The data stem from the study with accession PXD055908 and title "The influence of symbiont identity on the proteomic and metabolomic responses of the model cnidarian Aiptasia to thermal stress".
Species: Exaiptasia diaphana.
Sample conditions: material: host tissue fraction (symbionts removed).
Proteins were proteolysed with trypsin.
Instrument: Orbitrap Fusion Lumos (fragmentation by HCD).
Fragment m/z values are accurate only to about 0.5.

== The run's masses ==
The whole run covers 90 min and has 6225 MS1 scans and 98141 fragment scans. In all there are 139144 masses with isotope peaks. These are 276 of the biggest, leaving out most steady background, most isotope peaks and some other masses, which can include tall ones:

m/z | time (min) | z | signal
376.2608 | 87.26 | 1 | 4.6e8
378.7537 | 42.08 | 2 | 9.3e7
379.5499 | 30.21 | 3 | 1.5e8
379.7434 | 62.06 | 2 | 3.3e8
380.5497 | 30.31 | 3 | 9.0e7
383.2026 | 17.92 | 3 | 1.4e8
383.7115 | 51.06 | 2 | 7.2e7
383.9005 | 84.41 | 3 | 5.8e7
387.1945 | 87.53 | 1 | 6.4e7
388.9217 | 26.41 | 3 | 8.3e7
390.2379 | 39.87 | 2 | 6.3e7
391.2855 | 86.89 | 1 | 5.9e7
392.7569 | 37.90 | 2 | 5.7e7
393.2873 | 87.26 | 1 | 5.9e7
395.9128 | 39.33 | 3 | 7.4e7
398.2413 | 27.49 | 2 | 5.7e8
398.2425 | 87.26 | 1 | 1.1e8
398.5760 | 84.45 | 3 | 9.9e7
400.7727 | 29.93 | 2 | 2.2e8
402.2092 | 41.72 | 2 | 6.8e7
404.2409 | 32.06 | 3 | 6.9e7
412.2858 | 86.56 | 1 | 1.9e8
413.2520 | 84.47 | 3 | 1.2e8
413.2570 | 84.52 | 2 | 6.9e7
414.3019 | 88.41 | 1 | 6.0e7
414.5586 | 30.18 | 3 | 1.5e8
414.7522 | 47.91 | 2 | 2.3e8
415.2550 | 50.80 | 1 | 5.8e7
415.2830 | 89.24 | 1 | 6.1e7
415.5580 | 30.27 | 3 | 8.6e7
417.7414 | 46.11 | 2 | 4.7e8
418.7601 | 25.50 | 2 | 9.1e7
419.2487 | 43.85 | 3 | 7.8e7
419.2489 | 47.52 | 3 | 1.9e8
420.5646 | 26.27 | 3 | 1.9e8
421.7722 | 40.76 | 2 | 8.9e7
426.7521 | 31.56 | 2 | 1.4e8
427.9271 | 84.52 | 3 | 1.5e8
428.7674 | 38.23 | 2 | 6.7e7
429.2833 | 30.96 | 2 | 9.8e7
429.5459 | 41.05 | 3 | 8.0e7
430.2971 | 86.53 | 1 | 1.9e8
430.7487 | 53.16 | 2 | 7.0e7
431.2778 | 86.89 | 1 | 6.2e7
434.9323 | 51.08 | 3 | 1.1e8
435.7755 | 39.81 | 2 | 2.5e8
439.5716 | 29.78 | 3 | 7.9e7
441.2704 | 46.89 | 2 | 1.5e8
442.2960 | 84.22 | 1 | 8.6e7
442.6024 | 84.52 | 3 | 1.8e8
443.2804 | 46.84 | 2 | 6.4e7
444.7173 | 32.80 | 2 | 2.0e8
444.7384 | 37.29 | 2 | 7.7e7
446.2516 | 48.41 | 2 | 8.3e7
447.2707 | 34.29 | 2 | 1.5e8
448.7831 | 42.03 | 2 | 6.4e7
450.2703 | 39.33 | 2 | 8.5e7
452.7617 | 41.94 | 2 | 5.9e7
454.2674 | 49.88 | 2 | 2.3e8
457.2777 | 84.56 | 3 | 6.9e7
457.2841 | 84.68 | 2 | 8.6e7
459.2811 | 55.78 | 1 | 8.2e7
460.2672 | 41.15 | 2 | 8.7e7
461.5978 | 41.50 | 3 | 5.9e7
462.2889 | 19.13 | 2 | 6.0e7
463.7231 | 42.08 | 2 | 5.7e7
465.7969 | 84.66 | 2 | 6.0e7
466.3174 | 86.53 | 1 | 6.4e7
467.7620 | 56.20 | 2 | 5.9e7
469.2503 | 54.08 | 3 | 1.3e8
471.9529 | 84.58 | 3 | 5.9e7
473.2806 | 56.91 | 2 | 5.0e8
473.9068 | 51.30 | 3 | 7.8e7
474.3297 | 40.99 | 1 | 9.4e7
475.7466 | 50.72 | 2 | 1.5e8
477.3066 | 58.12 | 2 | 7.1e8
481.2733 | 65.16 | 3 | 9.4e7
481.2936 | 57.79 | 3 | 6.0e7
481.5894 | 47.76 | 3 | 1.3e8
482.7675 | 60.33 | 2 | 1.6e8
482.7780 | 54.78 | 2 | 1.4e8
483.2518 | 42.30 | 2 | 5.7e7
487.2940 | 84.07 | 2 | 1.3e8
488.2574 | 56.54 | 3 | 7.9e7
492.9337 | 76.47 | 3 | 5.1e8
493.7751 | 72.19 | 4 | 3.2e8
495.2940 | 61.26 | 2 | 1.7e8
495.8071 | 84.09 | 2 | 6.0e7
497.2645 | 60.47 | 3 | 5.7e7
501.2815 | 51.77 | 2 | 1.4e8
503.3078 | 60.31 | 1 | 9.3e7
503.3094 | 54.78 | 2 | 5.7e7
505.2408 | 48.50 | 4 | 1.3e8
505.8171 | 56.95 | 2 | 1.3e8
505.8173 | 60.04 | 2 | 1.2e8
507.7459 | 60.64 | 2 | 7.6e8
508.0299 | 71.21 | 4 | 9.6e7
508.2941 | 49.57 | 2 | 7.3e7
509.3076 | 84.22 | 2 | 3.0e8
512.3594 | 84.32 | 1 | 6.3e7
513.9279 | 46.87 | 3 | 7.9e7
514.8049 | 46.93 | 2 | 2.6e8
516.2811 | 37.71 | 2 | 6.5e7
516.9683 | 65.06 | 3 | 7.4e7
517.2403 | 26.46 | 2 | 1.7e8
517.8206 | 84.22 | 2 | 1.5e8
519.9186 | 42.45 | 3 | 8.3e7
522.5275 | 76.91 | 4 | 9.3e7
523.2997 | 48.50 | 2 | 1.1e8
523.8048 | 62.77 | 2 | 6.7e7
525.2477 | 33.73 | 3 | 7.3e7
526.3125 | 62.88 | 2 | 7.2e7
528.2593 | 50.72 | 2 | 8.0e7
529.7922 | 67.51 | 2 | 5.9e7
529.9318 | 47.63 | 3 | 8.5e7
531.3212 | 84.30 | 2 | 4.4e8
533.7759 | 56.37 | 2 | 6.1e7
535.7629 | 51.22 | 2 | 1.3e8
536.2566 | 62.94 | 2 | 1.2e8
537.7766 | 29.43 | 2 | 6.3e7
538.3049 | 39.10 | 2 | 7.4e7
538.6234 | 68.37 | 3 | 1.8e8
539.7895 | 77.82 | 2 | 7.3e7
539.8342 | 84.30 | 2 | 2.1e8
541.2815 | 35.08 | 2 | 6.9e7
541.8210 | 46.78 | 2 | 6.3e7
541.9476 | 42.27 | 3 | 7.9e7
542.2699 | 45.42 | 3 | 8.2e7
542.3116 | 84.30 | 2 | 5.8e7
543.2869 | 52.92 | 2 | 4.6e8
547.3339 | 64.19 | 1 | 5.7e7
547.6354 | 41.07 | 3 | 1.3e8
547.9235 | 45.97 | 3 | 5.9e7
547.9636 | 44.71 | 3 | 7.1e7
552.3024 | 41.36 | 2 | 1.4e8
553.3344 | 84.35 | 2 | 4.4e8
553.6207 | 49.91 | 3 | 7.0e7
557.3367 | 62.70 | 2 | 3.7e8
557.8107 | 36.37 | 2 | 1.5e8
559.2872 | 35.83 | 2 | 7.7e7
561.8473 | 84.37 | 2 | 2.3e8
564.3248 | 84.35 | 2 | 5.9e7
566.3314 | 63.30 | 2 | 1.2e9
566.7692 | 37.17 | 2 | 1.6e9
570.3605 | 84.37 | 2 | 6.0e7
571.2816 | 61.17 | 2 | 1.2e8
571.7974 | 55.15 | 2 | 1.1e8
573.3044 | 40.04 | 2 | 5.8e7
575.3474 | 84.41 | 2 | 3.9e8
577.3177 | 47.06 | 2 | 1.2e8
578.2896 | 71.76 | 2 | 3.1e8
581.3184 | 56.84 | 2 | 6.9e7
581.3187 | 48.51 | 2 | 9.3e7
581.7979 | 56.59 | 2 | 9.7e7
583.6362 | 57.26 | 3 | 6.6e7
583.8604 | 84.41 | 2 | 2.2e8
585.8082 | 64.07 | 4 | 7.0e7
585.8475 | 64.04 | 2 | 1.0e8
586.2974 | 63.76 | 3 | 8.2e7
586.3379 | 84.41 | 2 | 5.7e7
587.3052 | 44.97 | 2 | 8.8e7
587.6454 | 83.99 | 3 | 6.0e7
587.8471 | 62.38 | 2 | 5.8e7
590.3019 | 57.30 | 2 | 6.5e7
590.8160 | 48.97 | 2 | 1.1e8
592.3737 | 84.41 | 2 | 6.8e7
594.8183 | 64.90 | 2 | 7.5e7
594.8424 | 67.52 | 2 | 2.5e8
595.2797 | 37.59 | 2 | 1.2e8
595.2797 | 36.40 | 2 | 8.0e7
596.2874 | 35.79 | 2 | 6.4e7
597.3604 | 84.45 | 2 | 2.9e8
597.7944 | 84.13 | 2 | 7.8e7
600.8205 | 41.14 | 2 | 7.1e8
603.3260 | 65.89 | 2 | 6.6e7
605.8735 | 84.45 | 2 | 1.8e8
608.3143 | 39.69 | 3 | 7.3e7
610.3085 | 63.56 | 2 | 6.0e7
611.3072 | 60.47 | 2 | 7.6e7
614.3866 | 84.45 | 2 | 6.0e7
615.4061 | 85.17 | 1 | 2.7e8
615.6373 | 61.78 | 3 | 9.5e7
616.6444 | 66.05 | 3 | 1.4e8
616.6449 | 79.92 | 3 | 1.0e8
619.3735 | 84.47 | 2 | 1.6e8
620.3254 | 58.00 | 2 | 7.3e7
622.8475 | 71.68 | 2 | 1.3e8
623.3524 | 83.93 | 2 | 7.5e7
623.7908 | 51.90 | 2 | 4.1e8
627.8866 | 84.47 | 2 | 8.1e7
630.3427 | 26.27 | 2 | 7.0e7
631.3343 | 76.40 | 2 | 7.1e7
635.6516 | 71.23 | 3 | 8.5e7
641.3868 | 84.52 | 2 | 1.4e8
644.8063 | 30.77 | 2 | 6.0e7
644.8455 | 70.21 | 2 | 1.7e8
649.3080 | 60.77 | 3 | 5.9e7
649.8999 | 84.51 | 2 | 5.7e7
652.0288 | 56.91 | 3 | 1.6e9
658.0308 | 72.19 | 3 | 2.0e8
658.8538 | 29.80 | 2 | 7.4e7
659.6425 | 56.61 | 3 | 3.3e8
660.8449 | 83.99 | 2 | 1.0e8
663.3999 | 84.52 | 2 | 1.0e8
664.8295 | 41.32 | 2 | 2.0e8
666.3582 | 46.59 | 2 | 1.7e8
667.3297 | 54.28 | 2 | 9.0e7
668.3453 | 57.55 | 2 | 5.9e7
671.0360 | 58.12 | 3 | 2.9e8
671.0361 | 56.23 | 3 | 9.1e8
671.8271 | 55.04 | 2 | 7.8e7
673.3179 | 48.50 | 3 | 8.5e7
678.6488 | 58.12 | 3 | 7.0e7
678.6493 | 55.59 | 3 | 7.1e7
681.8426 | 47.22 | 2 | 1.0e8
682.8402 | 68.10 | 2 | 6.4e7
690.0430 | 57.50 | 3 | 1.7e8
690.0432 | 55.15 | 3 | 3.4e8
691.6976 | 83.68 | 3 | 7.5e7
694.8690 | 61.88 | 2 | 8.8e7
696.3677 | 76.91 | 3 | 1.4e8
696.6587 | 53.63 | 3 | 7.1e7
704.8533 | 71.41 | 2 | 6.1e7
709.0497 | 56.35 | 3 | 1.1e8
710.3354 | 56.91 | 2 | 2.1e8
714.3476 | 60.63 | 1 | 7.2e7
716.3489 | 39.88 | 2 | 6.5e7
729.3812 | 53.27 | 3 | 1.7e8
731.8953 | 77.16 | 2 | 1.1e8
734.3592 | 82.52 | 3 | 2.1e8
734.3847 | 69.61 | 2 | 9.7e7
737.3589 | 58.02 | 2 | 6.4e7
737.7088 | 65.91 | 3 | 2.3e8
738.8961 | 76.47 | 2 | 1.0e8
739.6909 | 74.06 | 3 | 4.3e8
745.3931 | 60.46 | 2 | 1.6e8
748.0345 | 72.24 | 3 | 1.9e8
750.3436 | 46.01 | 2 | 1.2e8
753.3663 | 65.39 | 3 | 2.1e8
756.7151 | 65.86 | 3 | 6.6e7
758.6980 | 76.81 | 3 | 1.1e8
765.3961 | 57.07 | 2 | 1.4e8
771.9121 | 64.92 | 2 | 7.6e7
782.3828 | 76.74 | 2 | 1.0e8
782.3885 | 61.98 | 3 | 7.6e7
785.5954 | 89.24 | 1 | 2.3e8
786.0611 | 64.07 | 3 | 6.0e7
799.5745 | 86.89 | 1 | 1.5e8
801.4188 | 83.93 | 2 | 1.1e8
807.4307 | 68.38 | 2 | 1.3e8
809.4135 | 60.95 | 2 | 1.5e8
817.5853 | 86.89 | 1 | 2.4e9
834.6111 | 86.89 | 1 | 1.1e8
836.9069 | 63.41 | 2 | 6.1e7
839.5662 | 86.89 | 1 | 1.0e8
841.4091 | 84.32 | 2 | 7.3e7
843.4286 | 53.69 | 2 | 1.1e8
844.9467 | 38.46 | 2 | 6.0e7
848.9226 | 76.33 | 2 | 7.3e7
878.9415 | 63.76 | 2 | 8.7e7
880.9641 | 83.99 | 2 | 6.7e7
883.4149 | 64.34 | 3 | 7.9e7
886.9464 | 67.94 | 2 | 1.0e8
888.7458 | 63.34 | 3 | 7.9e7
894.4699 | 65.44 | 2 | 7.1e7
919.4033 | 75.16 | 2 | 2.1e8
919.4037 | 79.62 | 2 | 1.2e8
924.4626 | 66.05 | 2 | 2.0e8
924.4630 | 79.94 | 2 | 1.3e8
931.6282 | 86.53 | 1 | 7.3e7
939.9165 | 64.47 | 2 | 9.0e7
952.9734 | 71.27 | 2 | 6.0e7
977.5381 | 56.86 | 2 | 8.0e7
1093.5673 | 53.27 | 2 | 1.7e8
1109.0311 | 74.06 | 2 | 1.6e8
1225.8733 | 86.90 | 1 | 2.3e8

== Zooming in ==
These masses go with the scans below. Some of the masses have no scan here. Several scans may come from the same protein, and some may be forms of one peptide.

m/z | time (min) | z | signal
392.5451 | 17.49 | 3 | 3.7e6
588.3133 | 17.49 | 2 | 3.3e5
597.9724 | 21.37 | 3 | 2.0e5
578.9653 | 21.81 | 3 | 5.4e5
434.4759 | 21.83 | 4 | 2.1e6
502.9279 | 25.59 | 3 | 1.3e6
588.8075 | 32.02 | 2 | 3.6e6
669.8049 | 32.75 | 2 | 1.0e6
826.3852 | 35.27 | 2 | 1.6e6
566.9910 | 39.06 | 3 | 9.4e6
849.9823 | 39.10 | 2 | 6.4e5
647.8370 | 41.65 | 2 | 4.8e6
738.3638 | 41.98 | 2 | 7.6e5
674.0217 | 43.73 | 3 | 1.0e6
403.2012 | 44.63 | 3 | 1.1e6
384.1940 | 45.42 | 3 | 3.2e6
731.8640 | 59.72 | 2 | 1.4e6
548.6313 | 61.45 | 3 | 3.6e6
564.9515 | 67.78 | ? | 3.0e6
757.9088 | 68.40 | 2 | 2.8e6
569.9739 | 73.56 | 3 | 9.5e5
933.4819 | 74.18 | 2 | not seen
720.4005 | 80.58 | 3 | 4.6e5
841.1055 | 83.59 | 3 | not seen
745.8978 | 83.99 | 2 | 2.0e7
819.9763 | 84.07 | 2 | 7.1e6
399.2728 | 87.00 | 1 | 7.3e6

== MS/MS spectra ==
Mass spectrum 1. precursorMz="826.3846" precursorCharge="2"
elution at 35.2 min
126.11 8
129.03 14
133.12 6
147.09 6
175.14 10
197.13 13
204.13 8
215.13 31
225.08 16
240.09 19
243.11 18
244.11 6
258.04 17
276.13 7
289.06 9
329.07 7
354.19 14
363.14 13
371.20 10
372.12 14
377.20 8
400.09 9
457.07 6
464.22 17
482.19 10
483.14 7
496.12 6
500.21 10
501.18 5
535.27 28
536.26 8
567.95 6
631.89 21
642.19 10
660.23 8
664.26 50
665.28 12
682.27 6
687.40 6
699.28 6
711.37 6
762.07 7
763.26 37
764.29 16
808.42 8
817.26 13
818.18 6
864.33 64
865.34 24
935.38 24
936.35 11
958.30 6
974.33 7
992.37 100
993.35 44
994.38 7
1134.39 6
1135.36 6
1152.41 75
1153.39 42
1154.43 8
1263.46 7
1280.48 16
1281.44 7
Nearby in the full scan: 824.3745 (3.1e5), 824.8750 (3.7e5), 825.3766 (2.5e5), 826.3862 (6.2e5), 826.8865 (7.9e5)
Proposed sequence: ELEQC(cam)GATVEATSTR
Certainty: firm, 99%
Marked peaks:
175.14  y1
276.13  y2
363.14  y3
464.22  y4
535.27  y5
664.26  y6
763.26  y7
864.33  y8
935.38  y9
992.37  y10
1152.41  y11
1280.48  y12
762.07  y14++
243.11  b2
372.12  b3
500.21  b4
660.23  b5
258.04  y2-H2O
974.33  y10-H2O
1134.39  y11-H2O
1263.46  y12-NH3
631.89  y12-H2O++
225.08  b2-H2O
354.19  b3-H2O
482.19  b4-H2O
642.19  b5-H2O
699.28  b6-H2O
215.13  a2
817.26  p-H2O++
536.26  y5 isotope
665.28  y6 isotope
764.29  y7 isotope
865.34  y8 isotope
936.35  y9 isotope
993.35  y10 isotope
1153.39  y11 isotope
1281.44  y12 isotope

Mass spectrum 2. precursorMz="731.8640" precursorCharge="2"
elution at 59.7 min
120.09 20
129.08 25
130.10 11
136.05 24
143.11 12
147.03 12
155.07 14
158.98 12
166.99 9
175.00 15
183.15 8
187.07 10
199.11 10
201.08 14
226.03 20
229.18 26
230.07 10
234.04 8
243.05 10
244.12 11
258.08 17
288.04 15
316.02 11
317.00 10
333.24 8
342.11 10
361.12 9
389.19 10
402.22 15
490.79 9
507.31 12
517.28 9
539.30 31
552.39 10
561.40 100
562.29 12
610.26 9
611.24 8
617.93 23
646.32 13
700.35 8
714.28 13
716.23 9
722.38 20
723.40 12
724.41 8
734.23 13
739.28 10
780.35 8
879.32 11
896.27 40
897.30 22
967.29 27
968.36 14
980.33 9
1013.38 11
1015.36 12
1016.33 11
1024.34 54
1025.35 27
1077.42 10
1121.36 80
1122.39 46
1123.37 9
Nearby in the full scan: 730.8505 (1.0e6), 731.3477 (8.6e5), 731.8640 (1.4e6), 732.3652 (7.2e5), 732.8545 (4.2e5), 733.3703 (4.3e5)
Proposed sequence: IDLPGAYSEDNIR
Certainty: firm, 99%
Marked peaks:
175.00  y1
288.04  y2
402.22  y3
517.28  y4
646.32  y5
896.27  y7
967.29  y8
1024.34  y9
1121.36  y10
561.40  y10++
617.93  y11++
342.11  b3
716.23  y6-NH3
201.08  a2
136.05  immonium Y
897.30  y7 isotope
968.36  y8 isotope
1025.35  y9 isotope
1122.39  y10 isotope

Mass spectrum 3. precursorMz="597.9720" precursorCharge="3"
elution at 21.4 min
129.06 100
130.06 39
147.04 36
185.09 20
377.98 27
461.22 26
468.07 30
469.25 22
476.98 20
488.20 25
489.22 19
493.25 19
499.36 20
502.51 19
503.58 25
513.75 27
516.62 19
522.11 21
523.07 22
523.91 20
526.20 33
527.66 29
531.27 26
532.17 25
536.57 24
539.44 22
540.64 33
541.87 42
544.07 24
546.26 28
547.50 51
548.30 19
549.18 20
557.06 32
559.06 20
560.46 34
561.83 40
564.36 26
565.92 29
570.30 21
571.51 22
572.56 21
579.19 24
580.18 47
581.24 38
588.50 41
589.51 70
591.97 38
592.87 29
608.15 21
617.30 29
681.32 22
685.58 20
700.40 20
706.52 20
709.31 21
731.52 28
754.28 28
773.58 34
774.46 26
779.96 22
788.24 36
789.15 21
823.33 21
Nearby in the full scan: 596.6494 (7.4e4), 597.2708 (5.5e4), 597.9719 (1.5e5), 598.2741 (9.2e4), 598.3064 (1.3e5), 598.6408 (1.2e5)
Proposed sequence: TDNTKLDHLHAE(cam)NVK
Certainty: tentative, 40%
Other contenders: TDNTKLDHLH(cam)AENVK, speculative, 25%
The site of the modification is ambiguous.
Marked peaks, taking the likeliest candidate:
147.04  y1
546.26  y4
617.30  y5
754.28  y6
560.46  y9++
681.32  y11++
731.52  y12++
526.20  y13+++
588.50  b10++
773.58  b13++
823.33  b14++
129.06  y1-H2O
788.24  b7 or y13++
591.97  p-H2O+++

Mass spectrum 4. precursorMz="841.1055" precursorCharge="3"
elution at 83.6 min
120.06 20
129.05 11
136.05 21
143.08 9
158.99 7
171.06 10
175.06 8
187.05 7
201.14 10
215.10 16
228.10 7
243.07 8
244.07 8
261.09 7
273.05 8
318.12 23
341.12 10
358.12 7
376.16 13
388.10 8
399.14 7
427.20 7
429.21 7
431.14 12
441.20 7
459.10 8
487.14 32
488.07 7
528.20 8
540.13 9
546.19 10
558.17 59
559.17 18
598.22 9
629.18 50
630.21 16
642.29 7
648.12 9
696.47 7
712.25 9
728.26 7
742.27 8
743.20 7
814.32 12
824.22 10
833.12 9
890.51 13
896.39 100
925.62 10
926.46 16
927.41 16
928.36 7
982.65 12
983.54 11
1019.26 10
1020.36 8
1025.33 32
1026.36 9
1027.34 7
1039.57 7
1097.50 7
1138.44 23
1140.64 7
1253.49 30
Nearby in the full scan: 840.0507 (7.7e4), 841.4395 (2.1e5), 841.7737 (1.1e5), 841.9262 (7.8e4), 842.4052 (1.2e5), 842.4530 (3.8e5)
Proposed sequence: ELDSLLADEQLSH(cam)C(cam)PVLILGNK
Certainty: tentative, 40%
Other contenders: ELDSLLADE(cam)QLSHC(cam)PVLILGNK, speculative, 5%
The site of the modification is ambiguous.
Marked peaks, taking the likeliest candidate:
261.09  y2
318.12  y3
431.14  y4
648.12  y11++
833.12  y14++
890.51  y15++
926.46  y16++
982.65  y17++
243.07  b2
358.12  b3
558.17  b5
742.27  b7
129.05  y1-H2O
540.13  b5-H2O
1097.50  b10-NH3
215.10  a2
559.17  b5 isotope

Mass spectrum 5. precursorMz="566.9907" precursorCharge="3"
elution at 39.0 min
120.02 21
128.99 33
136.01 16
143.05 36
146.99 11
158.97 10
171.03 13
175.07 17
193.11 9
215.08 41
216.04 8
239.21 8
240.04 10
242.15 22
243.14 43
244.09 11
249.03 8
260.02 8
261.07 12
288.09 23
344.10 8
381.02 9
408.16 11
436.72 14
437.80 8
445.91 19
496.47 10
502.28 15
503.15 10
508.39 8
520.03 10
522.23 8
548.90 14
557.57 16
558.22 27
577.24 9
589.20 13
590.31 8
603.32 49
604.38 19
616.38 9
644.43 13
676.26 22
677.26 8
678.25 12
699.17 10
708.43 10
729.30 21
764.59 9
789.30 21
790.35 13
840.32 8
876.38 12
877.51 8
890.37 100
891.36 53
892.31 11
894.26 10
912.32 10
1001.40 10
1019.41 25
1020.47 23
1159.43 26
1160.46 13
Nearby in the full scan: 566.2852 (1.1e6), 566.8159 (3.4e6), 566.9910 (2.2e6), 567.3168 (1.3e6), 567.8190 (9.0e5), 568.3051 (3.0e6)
Proposed sequence: AVIQKPAPAFSGTAVNK
Certainty: firm, 99%
Marked peaks:
146.99  y1
261.07  y2
589.20  y6
676.26  y7
496.47  y10++
1159.43  y12
644.43  y13++
171.03  b2
128.99  y1-H2O
243.14  y2-H2O
522.23  b5-H2O
143.05  a2
708.43  b7 or y14++
876.38  b9 or y9-H2O
120.02  immonium F
677.26  y7 isotope
1160.46  y12 isotope

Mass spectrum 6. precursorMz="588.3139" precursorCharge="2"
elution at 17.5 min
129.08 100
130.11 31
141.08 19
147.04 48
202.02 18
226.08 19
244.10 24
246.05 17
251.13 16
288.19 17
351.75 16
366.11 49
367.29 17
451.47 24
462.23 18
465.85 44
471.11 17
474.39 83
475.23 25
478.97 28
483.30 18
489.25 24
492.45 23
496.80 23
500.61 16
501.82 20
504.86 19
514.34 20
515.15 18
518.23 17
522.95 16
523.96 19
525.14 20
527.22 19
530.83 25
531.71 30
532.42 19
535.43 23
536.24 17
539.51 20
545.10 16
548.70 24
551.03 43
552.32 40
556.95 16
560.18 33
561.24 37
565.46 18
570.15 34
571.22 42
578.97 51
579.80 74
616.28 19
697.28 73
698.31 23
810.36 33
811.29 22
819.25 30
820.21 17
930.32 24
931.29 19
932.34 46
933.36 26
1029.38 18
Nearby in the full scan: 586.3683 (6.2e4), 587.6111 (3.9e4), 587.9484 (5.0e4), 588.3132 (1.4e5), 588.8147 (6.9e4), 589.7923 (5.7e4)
Proposed sequence: LDHLHAENVK
Certainty: firm, 99%
Marked peaks:
147.04  y1
246.05  y2
489.25  y4
560.18  y5
697.28  y6
810.36  y7
474.39  y8++
531.71  y9++
366.11  b3
616.28  b5
930.32  b8
465.85  b8++
1029.38  b9
129.08  y1-H2O
578.97  p-H2O++
367.29  b3 isotope
698.31  y6 isotope
811.29  y7 isotope

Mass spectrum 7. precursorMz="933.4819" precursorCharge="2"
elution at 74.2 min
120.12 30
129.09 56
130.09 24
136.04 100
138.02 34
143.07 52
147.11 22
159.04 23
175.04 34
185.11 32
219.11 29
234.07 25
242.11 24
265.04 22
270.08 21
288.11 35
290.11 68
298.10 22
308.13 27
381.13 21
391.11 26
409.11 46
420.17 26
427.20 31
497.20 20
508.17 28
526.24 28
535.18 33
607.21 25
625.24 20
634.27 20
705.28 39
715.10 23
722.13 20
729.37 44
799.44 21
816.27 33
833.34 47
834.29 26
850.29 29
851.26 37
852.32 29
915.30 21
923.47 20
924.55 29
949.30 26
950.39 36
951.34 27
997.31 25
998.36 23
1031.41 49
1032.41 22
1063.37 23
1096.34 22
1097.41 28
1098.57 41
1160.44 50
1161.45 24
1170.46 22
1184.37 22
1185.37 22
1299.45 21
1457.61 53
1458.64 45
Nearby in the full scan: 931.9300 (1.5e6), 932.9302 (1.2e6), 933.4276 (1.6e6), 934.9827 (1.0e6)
Proposed sequence: GSYTPSLEVVQAVDSVSK
Certainty: firm, 99%
Marked peaks:
147.11  y1
234.07  y2
420.17  y4
535.18  y5
634.27  y6
705.28  y7
833.34  y8
1031.41  y10
1160.44  y11
1457.61  y14
729.37  y14++
308.13  b3
409.11  b4
129.09  y1-H2O
816.27  y8-NH3
915.30  y9-NH3
290.11  b3-H2O
391.11  b4-H2O
381.13  a4
924.55  p-H2O++
136.04  immonium Y
834.29  y8 isotope
1032.41  y10 isotope
1458.64  y14 isotope

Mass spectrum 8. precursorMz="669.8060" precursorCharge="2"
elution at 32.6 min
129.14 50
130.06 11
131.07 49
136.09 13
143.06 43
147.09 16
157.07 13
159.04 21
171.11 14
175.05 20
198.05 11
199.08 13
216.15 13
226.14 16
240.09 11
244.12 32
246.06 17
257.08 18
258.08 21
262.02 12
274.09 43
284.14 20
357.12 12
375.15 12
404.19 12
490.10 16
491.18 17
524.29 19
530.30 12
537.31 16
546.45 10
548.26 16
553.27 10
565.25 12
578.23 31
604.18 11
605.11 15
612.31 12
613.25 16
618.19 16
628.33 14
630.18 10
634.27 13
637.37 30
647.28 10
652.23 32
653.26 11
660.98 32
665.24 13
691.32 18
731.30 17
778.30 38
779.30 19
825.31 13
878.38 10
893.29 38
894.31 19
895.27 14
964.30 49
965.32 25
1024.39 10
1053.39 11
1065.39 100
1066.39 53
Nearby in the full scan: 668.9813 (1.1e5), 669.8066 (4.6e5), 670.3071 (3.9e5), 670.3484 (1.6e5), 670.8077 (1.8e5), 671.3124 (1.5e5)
Proposed sequence: LC(cam)TADSLSSC(cam)PK
Certainty: firm, 99%
Marked peaks:
147.09  y1
244.12  y2
404.19  y3
491.18  y4
578.23  y5
691.32  y6
778.30  y7
893.29  y8
964.30  y9
1065.39  y10
613.25  y11++
274.09  b2
375.15  b3
129.14  y1-H2O
226.14  y2-H2O
357.12  b3-H2O
630.18  b6-H2O
246.06  a2
660.98  p-H2O++
779.30  y7 isotope
894.31  y8 isotope
965.32  y9 isotope
1066.39  y10 isotope

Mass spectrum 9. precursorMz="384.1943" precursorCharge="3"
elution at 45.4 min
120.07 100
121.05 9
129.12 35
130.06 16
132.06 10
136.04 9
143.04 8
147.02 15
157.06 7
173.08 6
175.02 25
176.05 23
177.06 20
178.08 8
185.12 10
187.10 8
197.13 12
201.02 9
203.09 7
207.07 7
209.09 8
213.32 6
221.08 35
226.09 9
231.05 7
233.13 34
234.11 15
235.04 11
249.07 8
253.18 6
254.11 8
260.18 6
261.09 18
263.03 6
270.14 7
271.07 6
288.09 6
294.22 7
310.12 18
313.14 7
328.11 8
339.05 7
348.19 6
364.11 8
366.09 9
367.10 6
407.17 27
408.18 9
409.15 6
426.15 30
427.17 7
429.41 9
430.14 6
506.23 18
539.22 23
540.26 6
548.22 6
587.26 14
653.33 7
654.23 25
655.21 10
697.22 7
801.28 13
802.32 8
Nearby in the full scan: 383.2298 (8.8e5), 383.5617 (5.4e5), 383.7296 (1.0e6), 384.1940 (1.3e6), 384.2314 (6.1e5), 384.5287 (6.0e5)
Proposed sequence: FTTFDLGGHR
Certainty: firm, 99%
Marked peaks:
175.02  y1
185.12  y3++
426.15  y4
539.22  y5
270.14  y5++
654.23  y6
328.11  y6++
801.28  y7
249.07  b2
231.05  b2-H2O
221.08  a2
120.07  immonium F
427.17  y4 isotope
540.26  y5 isotope
655.21  y6 isotope
802.32  y7 isotope

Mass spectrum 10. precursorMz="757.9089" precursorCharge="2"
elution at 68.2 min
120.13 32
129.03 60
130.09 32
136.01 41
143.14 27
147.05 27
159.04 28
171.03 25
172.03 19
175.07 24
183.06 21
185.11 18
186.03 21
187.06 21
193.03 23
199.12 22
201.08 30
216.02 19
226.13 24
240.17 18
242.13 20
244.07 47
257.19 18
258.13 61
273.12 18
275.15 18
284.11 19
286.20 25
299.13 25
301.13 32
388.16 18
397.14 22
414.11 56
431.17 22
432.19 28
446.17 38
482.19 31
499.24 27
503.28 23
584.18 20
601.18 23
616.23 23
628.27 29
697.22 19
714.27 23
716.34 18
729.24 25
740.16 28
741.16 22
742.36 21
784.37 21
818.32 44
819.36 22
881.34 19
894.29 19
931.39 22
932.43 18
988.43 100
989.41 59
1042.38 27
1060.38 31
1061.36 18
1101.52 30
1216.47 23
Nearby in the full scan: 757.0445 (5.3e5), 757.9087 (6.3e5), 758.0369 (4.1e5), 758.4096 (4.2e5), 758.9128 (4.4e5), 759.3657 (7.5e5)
Proposed sequence: LGQDIGLSDLDIQK
Certainty: firm, 99%
Marked peaks:
147.05  y1
275.15  y2
388.16  y3
503.28  y4
616.23  y5
818.32  y7
931.39  y8
988.43  y9
1101.52  y10
1216.47  y11
171.03  b2
299.13  b3
414.11  b4
584.18  b6
697.22  b7
784.37  b8
129.03  y1-H2O
714.27  y6-NH3
397.14  b4-NH3
881.34  b9-H2O
143.14  a2
499.24  a5
819.36  y7 isotope
989.41  y9 isotope

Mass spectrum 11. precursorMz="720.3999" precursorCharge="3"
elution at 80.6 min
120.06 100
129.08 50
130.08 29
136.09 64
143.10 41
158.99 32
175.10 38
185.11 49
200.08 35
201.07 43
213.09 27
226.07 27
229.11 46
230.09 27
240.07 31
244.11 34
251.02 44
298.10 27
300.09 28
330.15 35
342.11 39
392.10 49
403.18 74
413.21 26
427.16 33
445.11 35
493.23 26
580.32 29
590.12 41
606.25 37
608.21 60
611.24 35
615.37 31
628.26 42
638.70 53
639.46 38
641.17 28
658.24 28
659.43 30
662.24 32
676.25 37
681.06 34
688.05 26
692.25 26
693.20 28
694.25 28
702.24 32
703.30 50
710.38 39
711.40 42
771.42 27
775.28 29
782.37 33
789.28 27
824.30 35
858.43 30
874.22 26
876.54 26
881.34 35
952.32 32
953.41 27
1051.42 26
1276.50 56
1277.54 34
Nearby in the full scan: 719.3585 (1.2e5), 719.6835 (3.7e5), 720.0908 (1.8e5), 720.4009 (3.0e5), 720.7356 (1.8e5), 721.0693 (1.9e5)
Proposed sequence: LDLAVAATQPQVAVLEDLHR
Certainty: firm, 99%
Marked peaks:
175.10  y1
213.09  y3++
782.37  y6
881.34  y7
952.32  y8
1051.42  y9
590.12  y10++
1276.50  y11
638.70  y11++
703.30  y12++
789.28  y14++
824.30  y15++
874.22  y16++
229.11  b2
342.11  b3
413.21  b4
201.07  a2
694.25  y12-H2O++ or y12-NH3++
1277.54  y11 isotope

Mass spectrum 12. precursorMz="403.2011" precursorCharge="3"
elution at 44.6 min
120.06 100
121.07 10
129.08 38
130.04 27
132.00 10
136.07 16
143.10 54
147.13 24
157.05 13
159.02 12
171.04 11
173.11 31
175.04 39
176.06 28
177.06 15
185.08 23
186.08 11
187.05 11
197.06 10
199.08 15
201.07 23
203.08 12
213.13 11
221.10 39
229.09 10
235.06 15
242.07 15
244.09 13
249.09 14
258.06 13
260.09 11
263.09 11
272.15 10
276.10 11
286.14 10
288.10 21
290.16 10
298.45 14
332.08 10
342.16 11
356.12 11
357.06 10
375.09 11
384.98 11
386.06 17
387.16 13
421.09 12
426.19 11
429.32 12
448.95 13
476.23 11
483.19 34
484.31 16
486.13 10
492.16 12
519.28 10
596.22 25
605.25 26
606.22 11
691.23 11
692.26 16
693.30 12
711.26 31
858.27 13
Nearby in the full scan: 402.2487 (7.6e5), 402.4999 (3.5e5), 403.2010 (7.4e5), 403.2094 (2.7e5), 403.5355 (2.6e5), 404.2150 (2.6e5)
Against scan 9, this peptide measures about 57.02 Da heavier. Recurring here: scan 9's b2 and y1. Moved by the same mass: scan 9's y4 to 483.19, y5 to 596.22, y6 to 711.26, y7 to 858.27.
Proposed sequence: FTTFDLGGH(cam)R
Certainty: fair, 75%
Marked peaks:
175.04  y1
426.19  y3
483.19  y4
596.22  y5
711.26  y6
356.12  y6++
858.27  y7
249.09  b2
157.05  y1-H2O
332.08  b3-H2O
221.10  a2
120.06  immonium F

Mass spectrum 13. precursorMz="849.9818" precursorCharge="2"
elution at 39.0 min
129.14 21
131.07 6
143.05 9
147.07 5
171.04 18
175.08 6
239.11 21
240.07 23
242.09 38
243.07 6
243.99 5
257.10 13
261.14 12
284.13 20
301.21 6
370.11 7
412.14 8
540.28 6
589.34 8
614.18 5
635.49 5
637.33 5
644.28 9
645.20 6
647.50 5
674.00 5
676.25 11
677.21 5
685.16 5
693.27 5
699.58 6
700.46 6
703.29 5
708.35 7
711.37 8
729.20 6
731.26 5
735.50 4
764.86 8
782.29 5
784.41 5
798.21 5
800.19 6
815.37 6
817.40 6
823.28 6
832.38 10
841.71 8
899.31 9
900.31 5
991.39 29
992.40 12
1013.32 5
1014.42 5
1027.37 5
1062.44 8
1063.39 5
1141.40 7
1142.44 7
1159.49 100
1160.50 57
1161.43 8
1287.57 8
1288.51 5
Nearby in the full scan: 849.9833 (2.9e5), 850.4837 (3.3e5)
The same neutral mass as scan 5, at another charge and at about the same time. Recurring here: that scan's b2, y1, y2, y6, y7, y12 and y13++.
Proposed sequence: AVIQKPAPAFSGTAVNK
Certainty: firm, 99%
Marked peaks:
147.07  y1
261.14  y2
589.34  y6
676.25  y7
823.28  y8
991.39  y10
1062.44  y11
1159.49  y12
1287.57  y13
644.28  y13++
764.86  y15++
171.04  b2
284.13  b3
412.14  b4
540.28  b5
637.33  b6
708.35  b7
129.14  y1-H2O
1141.40  y12-H2O
143.05  a2
841.71  p-NH3++
677.21  y7 isotope
992.40  y10 isotope
1063.39  y11 isotope
1160.50  y12 isotope
1288.51  y13 isotope

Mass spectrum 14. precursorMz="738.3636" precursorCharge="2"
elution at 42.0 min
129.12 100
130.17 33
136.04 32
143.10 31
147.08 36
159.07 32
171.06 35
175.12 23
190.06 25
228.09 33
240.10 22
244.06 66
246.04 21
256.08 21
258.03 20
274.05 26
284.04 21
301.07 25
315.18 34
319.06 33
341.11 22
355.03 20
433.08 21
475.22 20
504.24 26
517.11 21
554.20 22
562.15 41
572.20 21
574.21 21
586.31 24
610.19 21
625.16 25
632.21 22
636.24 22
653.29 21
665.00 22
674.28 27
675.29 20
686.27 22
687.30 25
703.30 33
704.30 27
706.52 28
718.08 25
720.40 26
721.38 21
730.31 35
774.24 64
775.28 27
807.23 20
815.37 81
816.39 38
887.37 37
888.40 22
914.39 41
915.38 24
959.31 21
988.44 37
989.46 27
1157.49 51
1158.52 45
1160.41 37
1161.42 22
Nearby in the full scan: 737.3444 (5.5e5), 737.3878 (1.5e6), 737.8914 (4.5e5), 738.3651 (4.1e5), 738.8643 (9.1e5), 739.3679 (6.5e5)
Proposed sequence: (cam)-C(cam)TGGEVGATASLAPK
Certainty: fair, 65%
Marked peaks:
147.08  y1
244.06  y2
315.18  y3
586.31  y6
687.30  y7
815.37  y9
914.39  y10
1157.49  y13
319.06  b2
433.08  b4
562.15  b5
718.08  b7
129.12  y1-H2O
301.07  b2-H2O
190.06  a1
730.31  p-NH3++
816.39  y9 isotope
915.38  y10 isotope
1158.52  y13 isotope

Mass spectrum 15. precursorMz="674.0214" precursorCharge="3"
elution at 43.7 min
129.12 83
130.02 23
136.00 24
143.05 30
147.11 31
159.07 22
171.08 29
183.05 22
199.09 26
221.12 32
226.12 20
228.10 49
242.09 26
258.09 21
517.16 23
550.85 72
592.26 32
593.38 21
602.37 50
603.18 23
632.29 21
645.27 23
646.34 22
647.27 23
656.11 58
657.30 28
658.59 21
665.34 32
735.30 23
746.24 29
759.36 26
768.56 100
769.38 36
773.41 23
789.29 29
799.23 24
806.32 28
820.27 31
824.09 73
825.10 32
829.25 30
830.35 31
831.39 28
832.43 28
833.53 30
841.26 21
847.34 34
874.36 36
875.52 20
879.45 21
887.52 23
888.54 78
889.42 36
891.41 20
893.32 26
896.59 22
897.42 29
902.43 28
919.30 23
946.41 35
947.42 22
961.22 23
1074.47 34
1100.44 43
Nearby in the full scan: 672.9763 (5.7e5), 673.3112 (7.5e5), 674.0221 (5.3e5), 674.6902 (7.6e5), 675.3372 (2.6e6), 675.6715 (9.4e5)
Proposed sequence: GAVQEPQHVQVTTLDNGVK
Certainty: firm, 99%
Marked peaks:
147.11  y1
645.27  y6
746.24  y7
656.11  y12++
768.56  y14++
897.42  y16++
228.10  b3
129.12  b2 or y1-H2O
829.25  b8-H2O or y8-H2O
830.35  b8-NH3 or y8-NH3
847.34  y8 or b8
1074.47  y10 or b10

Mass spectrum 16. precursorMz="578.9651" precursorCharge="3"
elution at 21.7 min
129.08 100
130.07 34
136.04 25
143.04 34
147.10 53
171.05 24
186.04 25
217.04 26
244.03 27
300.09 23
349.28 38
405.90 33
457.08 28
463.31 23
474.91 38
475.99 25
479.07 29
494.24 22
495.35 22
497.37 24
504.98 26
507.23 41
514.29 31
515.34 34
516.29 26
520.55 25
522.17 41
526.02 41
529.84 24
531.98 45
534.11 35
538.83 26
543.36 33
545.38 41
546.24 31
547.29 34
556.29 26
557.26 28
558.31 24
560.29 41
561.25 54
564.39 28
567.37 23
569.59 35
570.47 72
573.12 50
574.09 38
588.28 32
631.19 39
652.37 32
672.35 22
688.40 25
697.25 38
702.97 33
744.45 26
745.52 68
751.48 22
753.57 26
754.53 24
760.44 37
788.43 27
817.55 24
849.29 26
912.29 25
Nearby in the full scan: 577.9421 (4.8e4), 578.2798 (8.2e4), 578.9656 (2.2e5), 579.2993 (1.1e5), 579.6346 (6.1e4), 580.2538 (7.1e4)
Against scan 6, the neutral mass is about 559.26 Da heavier. Recurring here: scan 6's y1, y6 and y9++. Moved by the same mass, divided by the ion's charge: that scan's b8++ to 745.52 (b13++ here).
Proposed sequence: TDNTKLDHLHAENVK
Certainty: firm, 99%
Marked peaks:
147.10  y1
697.25  y6
405.90  y7++
531.98  y9++
652.37  y11++
702.97  y12++
507.23  y13+++
817.55  y14++
545.38  y14+++
217.04  b2
788.43  b7
463.31  b8++
688.40  b12++
745.52  b13++
497.37  b13+++
129.08  y1-H2O
560.29  y5 or b5
588.28  y10++ or b10++
573.12  p-H2O+++

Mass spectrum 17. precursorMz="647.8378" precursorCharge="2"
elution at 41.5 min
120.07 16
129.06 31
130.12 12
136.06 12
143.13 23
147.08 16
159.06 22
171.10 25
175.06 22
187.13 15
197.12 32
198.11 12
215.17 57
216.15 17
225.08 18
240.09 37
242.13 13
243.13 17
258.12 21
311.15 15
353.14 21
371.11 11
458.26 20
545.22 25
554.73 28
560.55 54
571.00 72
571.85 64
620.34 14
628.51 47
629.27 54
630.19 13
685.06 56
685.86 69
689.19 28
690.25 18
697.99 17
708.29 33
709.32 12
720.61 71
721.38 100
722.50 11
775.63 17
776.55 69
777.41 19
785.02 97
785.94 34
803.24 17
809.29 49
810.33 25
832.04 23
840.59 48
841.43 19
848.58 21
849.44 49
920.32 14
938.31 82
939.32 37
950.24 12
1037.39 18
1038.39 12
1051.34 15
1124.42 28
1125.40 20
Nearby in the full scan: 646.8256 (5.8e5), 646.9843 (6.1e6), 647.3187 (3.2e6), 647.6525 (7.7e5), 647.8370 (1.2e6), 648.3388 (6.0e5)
Proposed sequence: VASVETYSPVSR
Certainty: firm, 99%
Marked peaks:
175.06  y1
458.26  y4
545.22  y5
708.29  y6
809.29  y7
938.31  y8
1037.39  y9
1124.42  y10
171.10  b2
258.12  b3
920.32  y8-H2O
240.09  b3-H2O
143.13  a2
136.06  immonium Y
709.32  y6 isotope
810.33  y7 isotope
939.32  y8 isotope
1038.39  y9 isotope
1125.40  y10 isotope

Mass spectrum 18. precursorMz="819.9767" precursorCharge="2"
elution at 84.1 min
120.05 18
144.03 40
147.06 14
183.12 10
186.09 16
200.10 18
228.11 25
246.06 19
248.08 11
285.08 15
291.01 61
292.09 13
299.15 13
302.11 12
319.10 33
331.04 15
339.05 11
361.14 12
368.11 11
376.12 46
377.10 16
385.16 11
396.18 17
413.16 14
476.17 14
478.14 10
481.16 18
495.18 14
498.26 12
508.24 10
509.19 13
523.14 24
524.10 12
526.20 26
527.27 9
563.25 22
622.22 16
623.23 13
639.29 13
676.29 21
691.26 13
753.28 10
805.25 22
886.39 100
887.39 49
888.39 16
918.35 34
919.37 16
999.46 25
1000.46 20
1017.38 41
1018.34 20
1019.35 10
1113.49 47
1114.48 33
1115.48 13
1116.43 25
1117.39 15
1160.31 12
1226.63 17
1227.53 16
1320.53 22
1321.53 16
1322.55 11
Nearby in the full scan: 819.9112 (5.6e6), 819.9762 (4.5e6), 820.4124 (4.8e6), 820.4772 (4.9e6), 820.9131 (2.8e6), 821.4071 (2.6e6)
Proposed sequence: GGIGQINLPILSDLTK
Certainty: firm, 99%
Marked peaks:
147.06  y1
248.08  y2
361.14  y3
476.17  y4
563.25  y5
676.29  y6
886.39  y8
999.46  y9
1113.49  y10
1226.63  y11
228.11  b3
285.08  b4
413.16  b5
526.20  b6
753.28  b8
396.18  b5-NH3
508.24  b6-H2O
509.19  b6-NH3
622.22  b7-H2O
200.10  a3
385.16  a5
498.26  a6
527.27  b6 isotope
887.39  y8 isotope
1000.46  y9 isotope
1114.48  y10 isotope
1227.53  y11 isotope

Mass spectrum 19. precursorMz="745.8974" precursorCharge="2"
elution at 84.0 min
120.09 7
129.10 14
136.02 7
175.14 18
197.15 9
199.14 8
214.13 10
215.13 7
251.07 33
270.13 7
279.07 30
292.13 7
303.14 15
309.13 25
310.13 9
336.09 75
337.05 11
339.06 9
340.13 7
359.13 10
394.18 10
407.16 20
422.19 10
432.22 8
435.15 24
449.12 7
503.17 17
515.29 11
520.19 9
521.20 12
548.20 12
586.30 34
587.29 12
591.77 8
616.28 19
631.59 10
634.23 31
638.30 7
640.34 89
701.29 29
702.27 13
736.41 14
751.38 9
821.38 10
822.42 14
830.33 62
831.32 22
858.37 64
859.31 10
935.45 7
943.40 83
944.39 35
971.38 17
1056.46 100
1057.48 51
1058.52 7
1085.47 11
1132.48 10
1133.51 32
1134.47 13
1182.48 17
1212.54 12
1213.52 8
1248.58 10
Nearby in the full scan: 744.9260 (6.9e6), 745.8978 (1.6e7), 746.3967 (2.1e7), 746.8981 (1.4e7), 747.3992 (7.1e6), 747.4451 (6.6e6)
Proposed sequence: DYGVLLEDAGVALR
Certainty: firm, 99%
Marked peaks:
175.14  y1
359.13  y3
515.29  y5
586.30  y6
701.29  y7
830.33  y8
943.40  y9
1056.46  y10
1212.54  y12
279.07  b2
336.09  b3
435.15  b4
548.20  b5
1132.48  b11
270.13  y2-H2O
251.07  a2
407.16  a4
520.19  a5
136.02  immonium Y
587.29  y6 isotope
702.27  y7 isotope
831.32  y8 isotope
944.39  y9 isotope
1057.48  y10 isotope
1213.52  y12 isotope

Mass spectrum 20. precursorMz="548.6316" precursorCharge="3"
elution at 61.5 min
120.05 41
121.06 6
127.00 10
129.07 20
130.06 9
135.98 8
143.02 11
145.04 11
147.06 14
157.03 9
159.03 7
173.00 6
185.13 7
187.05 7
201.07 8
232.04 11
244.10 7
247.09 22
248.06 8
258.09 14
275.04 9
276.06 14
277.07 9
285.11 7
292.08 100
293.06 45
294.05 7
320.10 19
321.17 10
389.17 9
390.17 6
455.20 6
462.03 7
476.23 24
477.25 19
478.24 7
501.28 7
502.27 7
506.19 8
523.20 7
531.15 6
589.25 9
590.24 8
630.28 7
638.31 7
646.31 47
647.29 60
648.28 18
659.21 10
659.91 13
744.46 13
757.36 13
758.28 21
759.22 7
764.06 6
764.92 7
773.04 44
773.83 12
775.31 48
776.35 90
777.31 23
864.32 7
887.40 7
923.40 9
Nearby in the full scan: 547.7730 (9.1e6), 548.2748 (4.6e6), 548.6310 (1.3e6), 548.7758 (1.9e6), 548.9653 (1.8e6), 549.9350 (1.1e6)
Proposed sequence: VGGITTNHLLDFTQK
Certainty: firm, 99%
Marked peaks:
147.06  y1
275.04  y2
523.20  y4
638.31  y5
864.32  y7
659.21  y11++
744.46  y13++
773.04  y14++
157.03  b2
258.09  y2-NH3
506.19  y4-NH3
129.07  a2 or y1-H2O
120.05  immonium F

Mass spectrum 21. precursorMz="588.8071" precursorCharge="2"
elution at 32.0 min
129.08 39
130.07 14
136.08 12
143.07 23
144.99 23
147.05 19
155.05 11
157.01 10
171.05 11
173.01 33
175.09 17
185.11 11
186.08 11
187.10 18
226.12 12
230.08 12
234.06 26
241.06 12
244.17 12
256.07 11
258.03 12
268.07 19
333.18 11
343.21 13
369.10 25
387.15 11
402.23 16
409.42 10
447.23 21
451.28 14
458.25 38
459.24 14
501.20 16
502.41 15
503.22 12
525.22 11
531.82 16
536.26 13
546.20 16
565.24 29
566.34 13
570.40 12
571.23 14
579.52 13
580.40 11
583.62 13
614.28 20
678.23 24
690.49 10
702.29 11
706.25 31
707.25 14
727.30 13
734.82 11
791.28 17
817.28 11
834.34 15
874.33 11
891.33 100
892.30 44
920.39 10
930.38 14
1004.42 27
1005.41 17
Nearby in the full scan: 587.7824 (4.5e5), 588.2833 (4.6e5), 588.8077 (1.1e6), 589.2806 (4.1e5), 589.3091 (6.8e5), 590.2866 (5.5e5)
Proposed sequence: ATLGQC(cam)VNVSK
Certainty: firm, 99%
Marked peaks:
147.05  y1
234.06  y2
333.18  y3
447.23  y4
546.20  y5
706.25  y6
834.34  y7
891.33  y8
1004.42  y9
173.01  b2
343.21  b4
129.08  y1-H2O
817.28  y7-NH3
874.33  y8-NH3
155.05  b2-H2O
268.07  b3-H2O
144.99  a2
258.03  a3
707.25  y6 isotope
892.30  y8 isotope
1005.41  y9 isotope

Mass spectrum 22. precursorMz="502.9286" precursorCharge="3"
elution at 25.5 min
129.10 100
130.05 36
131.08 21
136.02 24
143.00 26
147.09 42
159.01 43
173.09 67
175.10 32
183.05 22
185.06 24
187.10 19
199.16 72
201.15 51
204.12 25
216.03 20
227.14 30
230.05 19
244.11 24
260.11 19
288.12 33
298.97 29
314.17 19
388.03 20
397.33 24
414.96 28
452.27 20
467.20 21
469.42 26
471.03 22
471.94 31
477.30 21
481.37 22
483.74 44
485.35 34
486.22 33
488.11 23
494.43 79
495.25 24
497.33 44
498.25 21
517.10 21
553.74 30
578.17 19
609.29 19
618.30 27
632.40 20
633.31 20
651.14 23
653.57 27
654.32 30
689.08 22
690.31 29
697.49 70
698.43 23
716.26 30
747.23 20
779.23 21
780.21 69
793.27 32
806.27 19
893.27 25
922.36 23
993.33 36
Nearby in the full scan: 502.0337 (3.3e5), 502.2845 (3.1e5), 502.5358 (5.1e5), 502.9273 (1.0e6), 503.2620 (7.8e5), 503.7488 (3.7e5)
Proposed sequence: LSAELAESKTDNTK
Certainty: firm, 99%
Marked peaks:
147.09  y1
477.30  y4
578.17  y5
793.27  y7
397.33  y7++
922.36  y8
993.33  y9
553.74  y10++
618.30  y11++
654.32  y12++
697.49  y13++
201.15  b2
129.10  y1-H2O
183.05  b2-H2O
173.09  a2
244.11  a3

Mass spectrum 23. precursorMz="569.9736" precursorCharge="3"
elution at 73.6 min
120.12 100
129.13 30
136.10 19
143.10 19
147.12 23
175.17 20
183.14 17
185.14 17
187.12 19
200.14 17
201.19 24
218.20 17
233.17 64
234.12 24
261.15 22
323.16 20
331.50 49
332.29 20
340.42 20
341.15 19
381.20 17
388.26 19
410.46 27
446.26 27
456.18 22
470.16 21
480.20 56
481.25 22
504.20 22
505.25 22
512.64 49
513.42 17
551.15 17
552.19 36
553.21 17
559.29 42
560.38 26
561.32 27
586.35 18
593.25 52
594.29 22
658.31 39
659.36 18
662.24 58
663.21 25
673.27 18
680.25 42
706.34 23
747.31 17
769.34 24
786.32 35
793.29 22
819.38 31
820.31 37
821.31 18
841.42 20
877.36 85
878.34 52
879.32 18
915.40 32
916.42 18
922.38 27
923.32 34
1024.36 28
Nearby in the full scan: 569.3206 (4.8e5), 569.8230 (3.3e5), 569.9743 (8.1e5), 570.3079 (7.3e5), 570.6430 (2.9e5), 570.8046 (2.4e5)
Proposed sequence: (cam)-HNGNISLEQVIDIAK
Certainty: speculative, 35%
Other contenders: H(cam)NGNISLEQVIDIAK, speculative, 35%
The site of the modification is ambiguous.
Marked peaks, taking the likeliest candidate:
147.12  y1
218.20  y2
446.26  y4
559.29  y5
658.31  y6
786.32  y7
915.40  y8
480.20  b4
593.25  b5
680.25  b6
793.29  b7
922.38  b8
662.24  b6-H2O
388.26  b7-H2O++
481.25  b4 isotope
594.29  b5 isotope
659.36  y6 isotope
916.42  y8 isotope

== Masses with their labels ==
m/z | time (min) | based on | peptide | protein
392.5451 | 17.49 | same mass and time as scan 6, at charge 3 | LDHLHAENVK | FERM domain-containing protein (A0A913X903)
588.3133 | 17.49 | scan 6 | LDHLHAENVK | FERM domain-containing protein (A0A913X903)
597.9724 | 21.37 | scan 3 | TDNTKLDHLHAE(cam)NVK (only a guess) | FERM domain-containing protein (A0A913X903), if the peptide is right
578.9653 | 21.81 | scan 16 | TDNTKLDHLHAENVK | FERM domain-containing protein (A0A913X903)
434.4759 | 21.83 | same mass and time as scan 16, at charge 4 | TDNTKLDHLHAENVK | FERM domain-containing protein (A0A913X903)
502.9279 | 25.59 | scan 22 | LSAELAESKTDNTK | FERM domain-containing protein (A0A913X903)
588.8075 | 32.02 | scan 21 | ATLGQC(cam)VNVSK | Uncharacterized protein (A0A913YMC4)
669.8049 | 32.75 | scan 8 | LC(cam)TADSLSSC(cam)PK | Metalloendopeptidase (A0A913X2Q8)
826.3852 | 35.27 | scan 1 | ELEQC(cam)GATVEATSTR | Uncharacterized protein (A0A913YMC4)
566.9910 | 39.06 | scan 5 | AVIQKPAPAFSGTAVNK | thioredoxin-dependent peroxiredoxin (A0A913YD01)
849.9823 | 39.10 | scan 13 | AVIQKPAPAFSGTAVNK | thioredoxin-dependent peroxiredoxin (A0A913YD01)
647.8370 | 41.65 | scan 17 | VASVETYSPVSR | Uncharacterized protein (A0A913YMC4)
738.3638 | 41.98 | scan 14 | (cam)-C(cam)TGGEVGATASLAPK (uncertain) | Large ribosomal subunit protein uL11 (A0A913WQ86), if the peptide is right
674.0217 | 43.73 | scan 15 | GAVQEPQHVQVTTLDNGVK | Uncharacterized protein (A0A913YMC4)
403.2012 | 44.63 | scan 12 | FTTFDLGGH(cam)R (uncertain) | small monomeric GTPase (A0A913Y9X5), if the peptide is right
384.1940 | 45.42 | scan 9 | FTTFDLGGHR | small monomeric GTPase (A0A913Y9X5)
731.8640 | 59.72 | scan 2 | IDLPGAYSEDNIR | small monomeric GTPase (A0A913Y9X5)
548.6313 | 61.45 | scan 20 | VGGITTNHLLDFTQK | Uncharacterized protein (A0A913YMC4)
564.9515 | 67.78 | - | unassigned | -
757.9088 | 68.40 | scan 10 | LGQDIGLSDLDIQK | Metalloendopeptidase (A0A913X2Q8)
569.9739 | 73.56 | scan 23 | (cam)-HNGNISLEQVIDIAK (only a guess) | Large ribosomal subunit protein uL11 (A0A913WQ86), if the peptide is right
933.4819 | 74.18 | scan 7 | GSYTPSLEVVQAVDSVSK | Uncharacterized protein (A0A913YMC4)
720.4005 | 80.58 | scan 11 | LDLAVAATQPQVAVLEDLHR | Uncharacterized protein (A0A913YMC4)
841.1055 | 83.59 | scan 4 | ELDSLLADEQLSH(cam)C(cam)PVLILGNK (only a guess) | small monomeric GTPase (A0A913Y9X5), if the peptide is right
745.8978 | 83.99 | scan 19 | DYGVLLEDAGVALR | thioredoxin-dependent peroxiredoxin (A0A913YD01)
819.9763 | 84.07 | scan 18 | GGIGQINLPILSDLTK | thioredoxin-dependent peroxiredoxin (A0A913YD01)
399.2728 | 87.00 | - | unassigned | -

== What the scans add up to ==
- Scans 1, 7, 11, 15, 17, 20 and 21: 7 peptides of Uncharacterized protein (A0A913YMC4). These scans cover residues 44-74, 116-130, 174-193, 211-225, 369-379 and 420-437 of its 470 residues.
- Scans 2 and 9: 2 peptides of small monomeric GTPase (A0A913Y9X5). These scans cover residues 66-75 and 131-143 of its 192 residues. Scans 4 and 12 may belong here too.
- Scans 5, 13, 18 and 19: 3 peptides of thioredoxin-dependent peroxiredoxin (A0A913YD01). These scans cover residues 50-66, 139-154 and 159-172 of its 243 residues.
- Scans 6, 16 and 22: 3 peptides of FERM domain-containing protein (A0A913X903). These scans cover residues 515-538 of its 565 residues. Scan 3 may belong here too.
- Scans 8 and 10: 2 peptides of Metalloendopeptidase (A0A913X2Q8). These scans cover residues 81-94 and 131-142 of its 160 residues.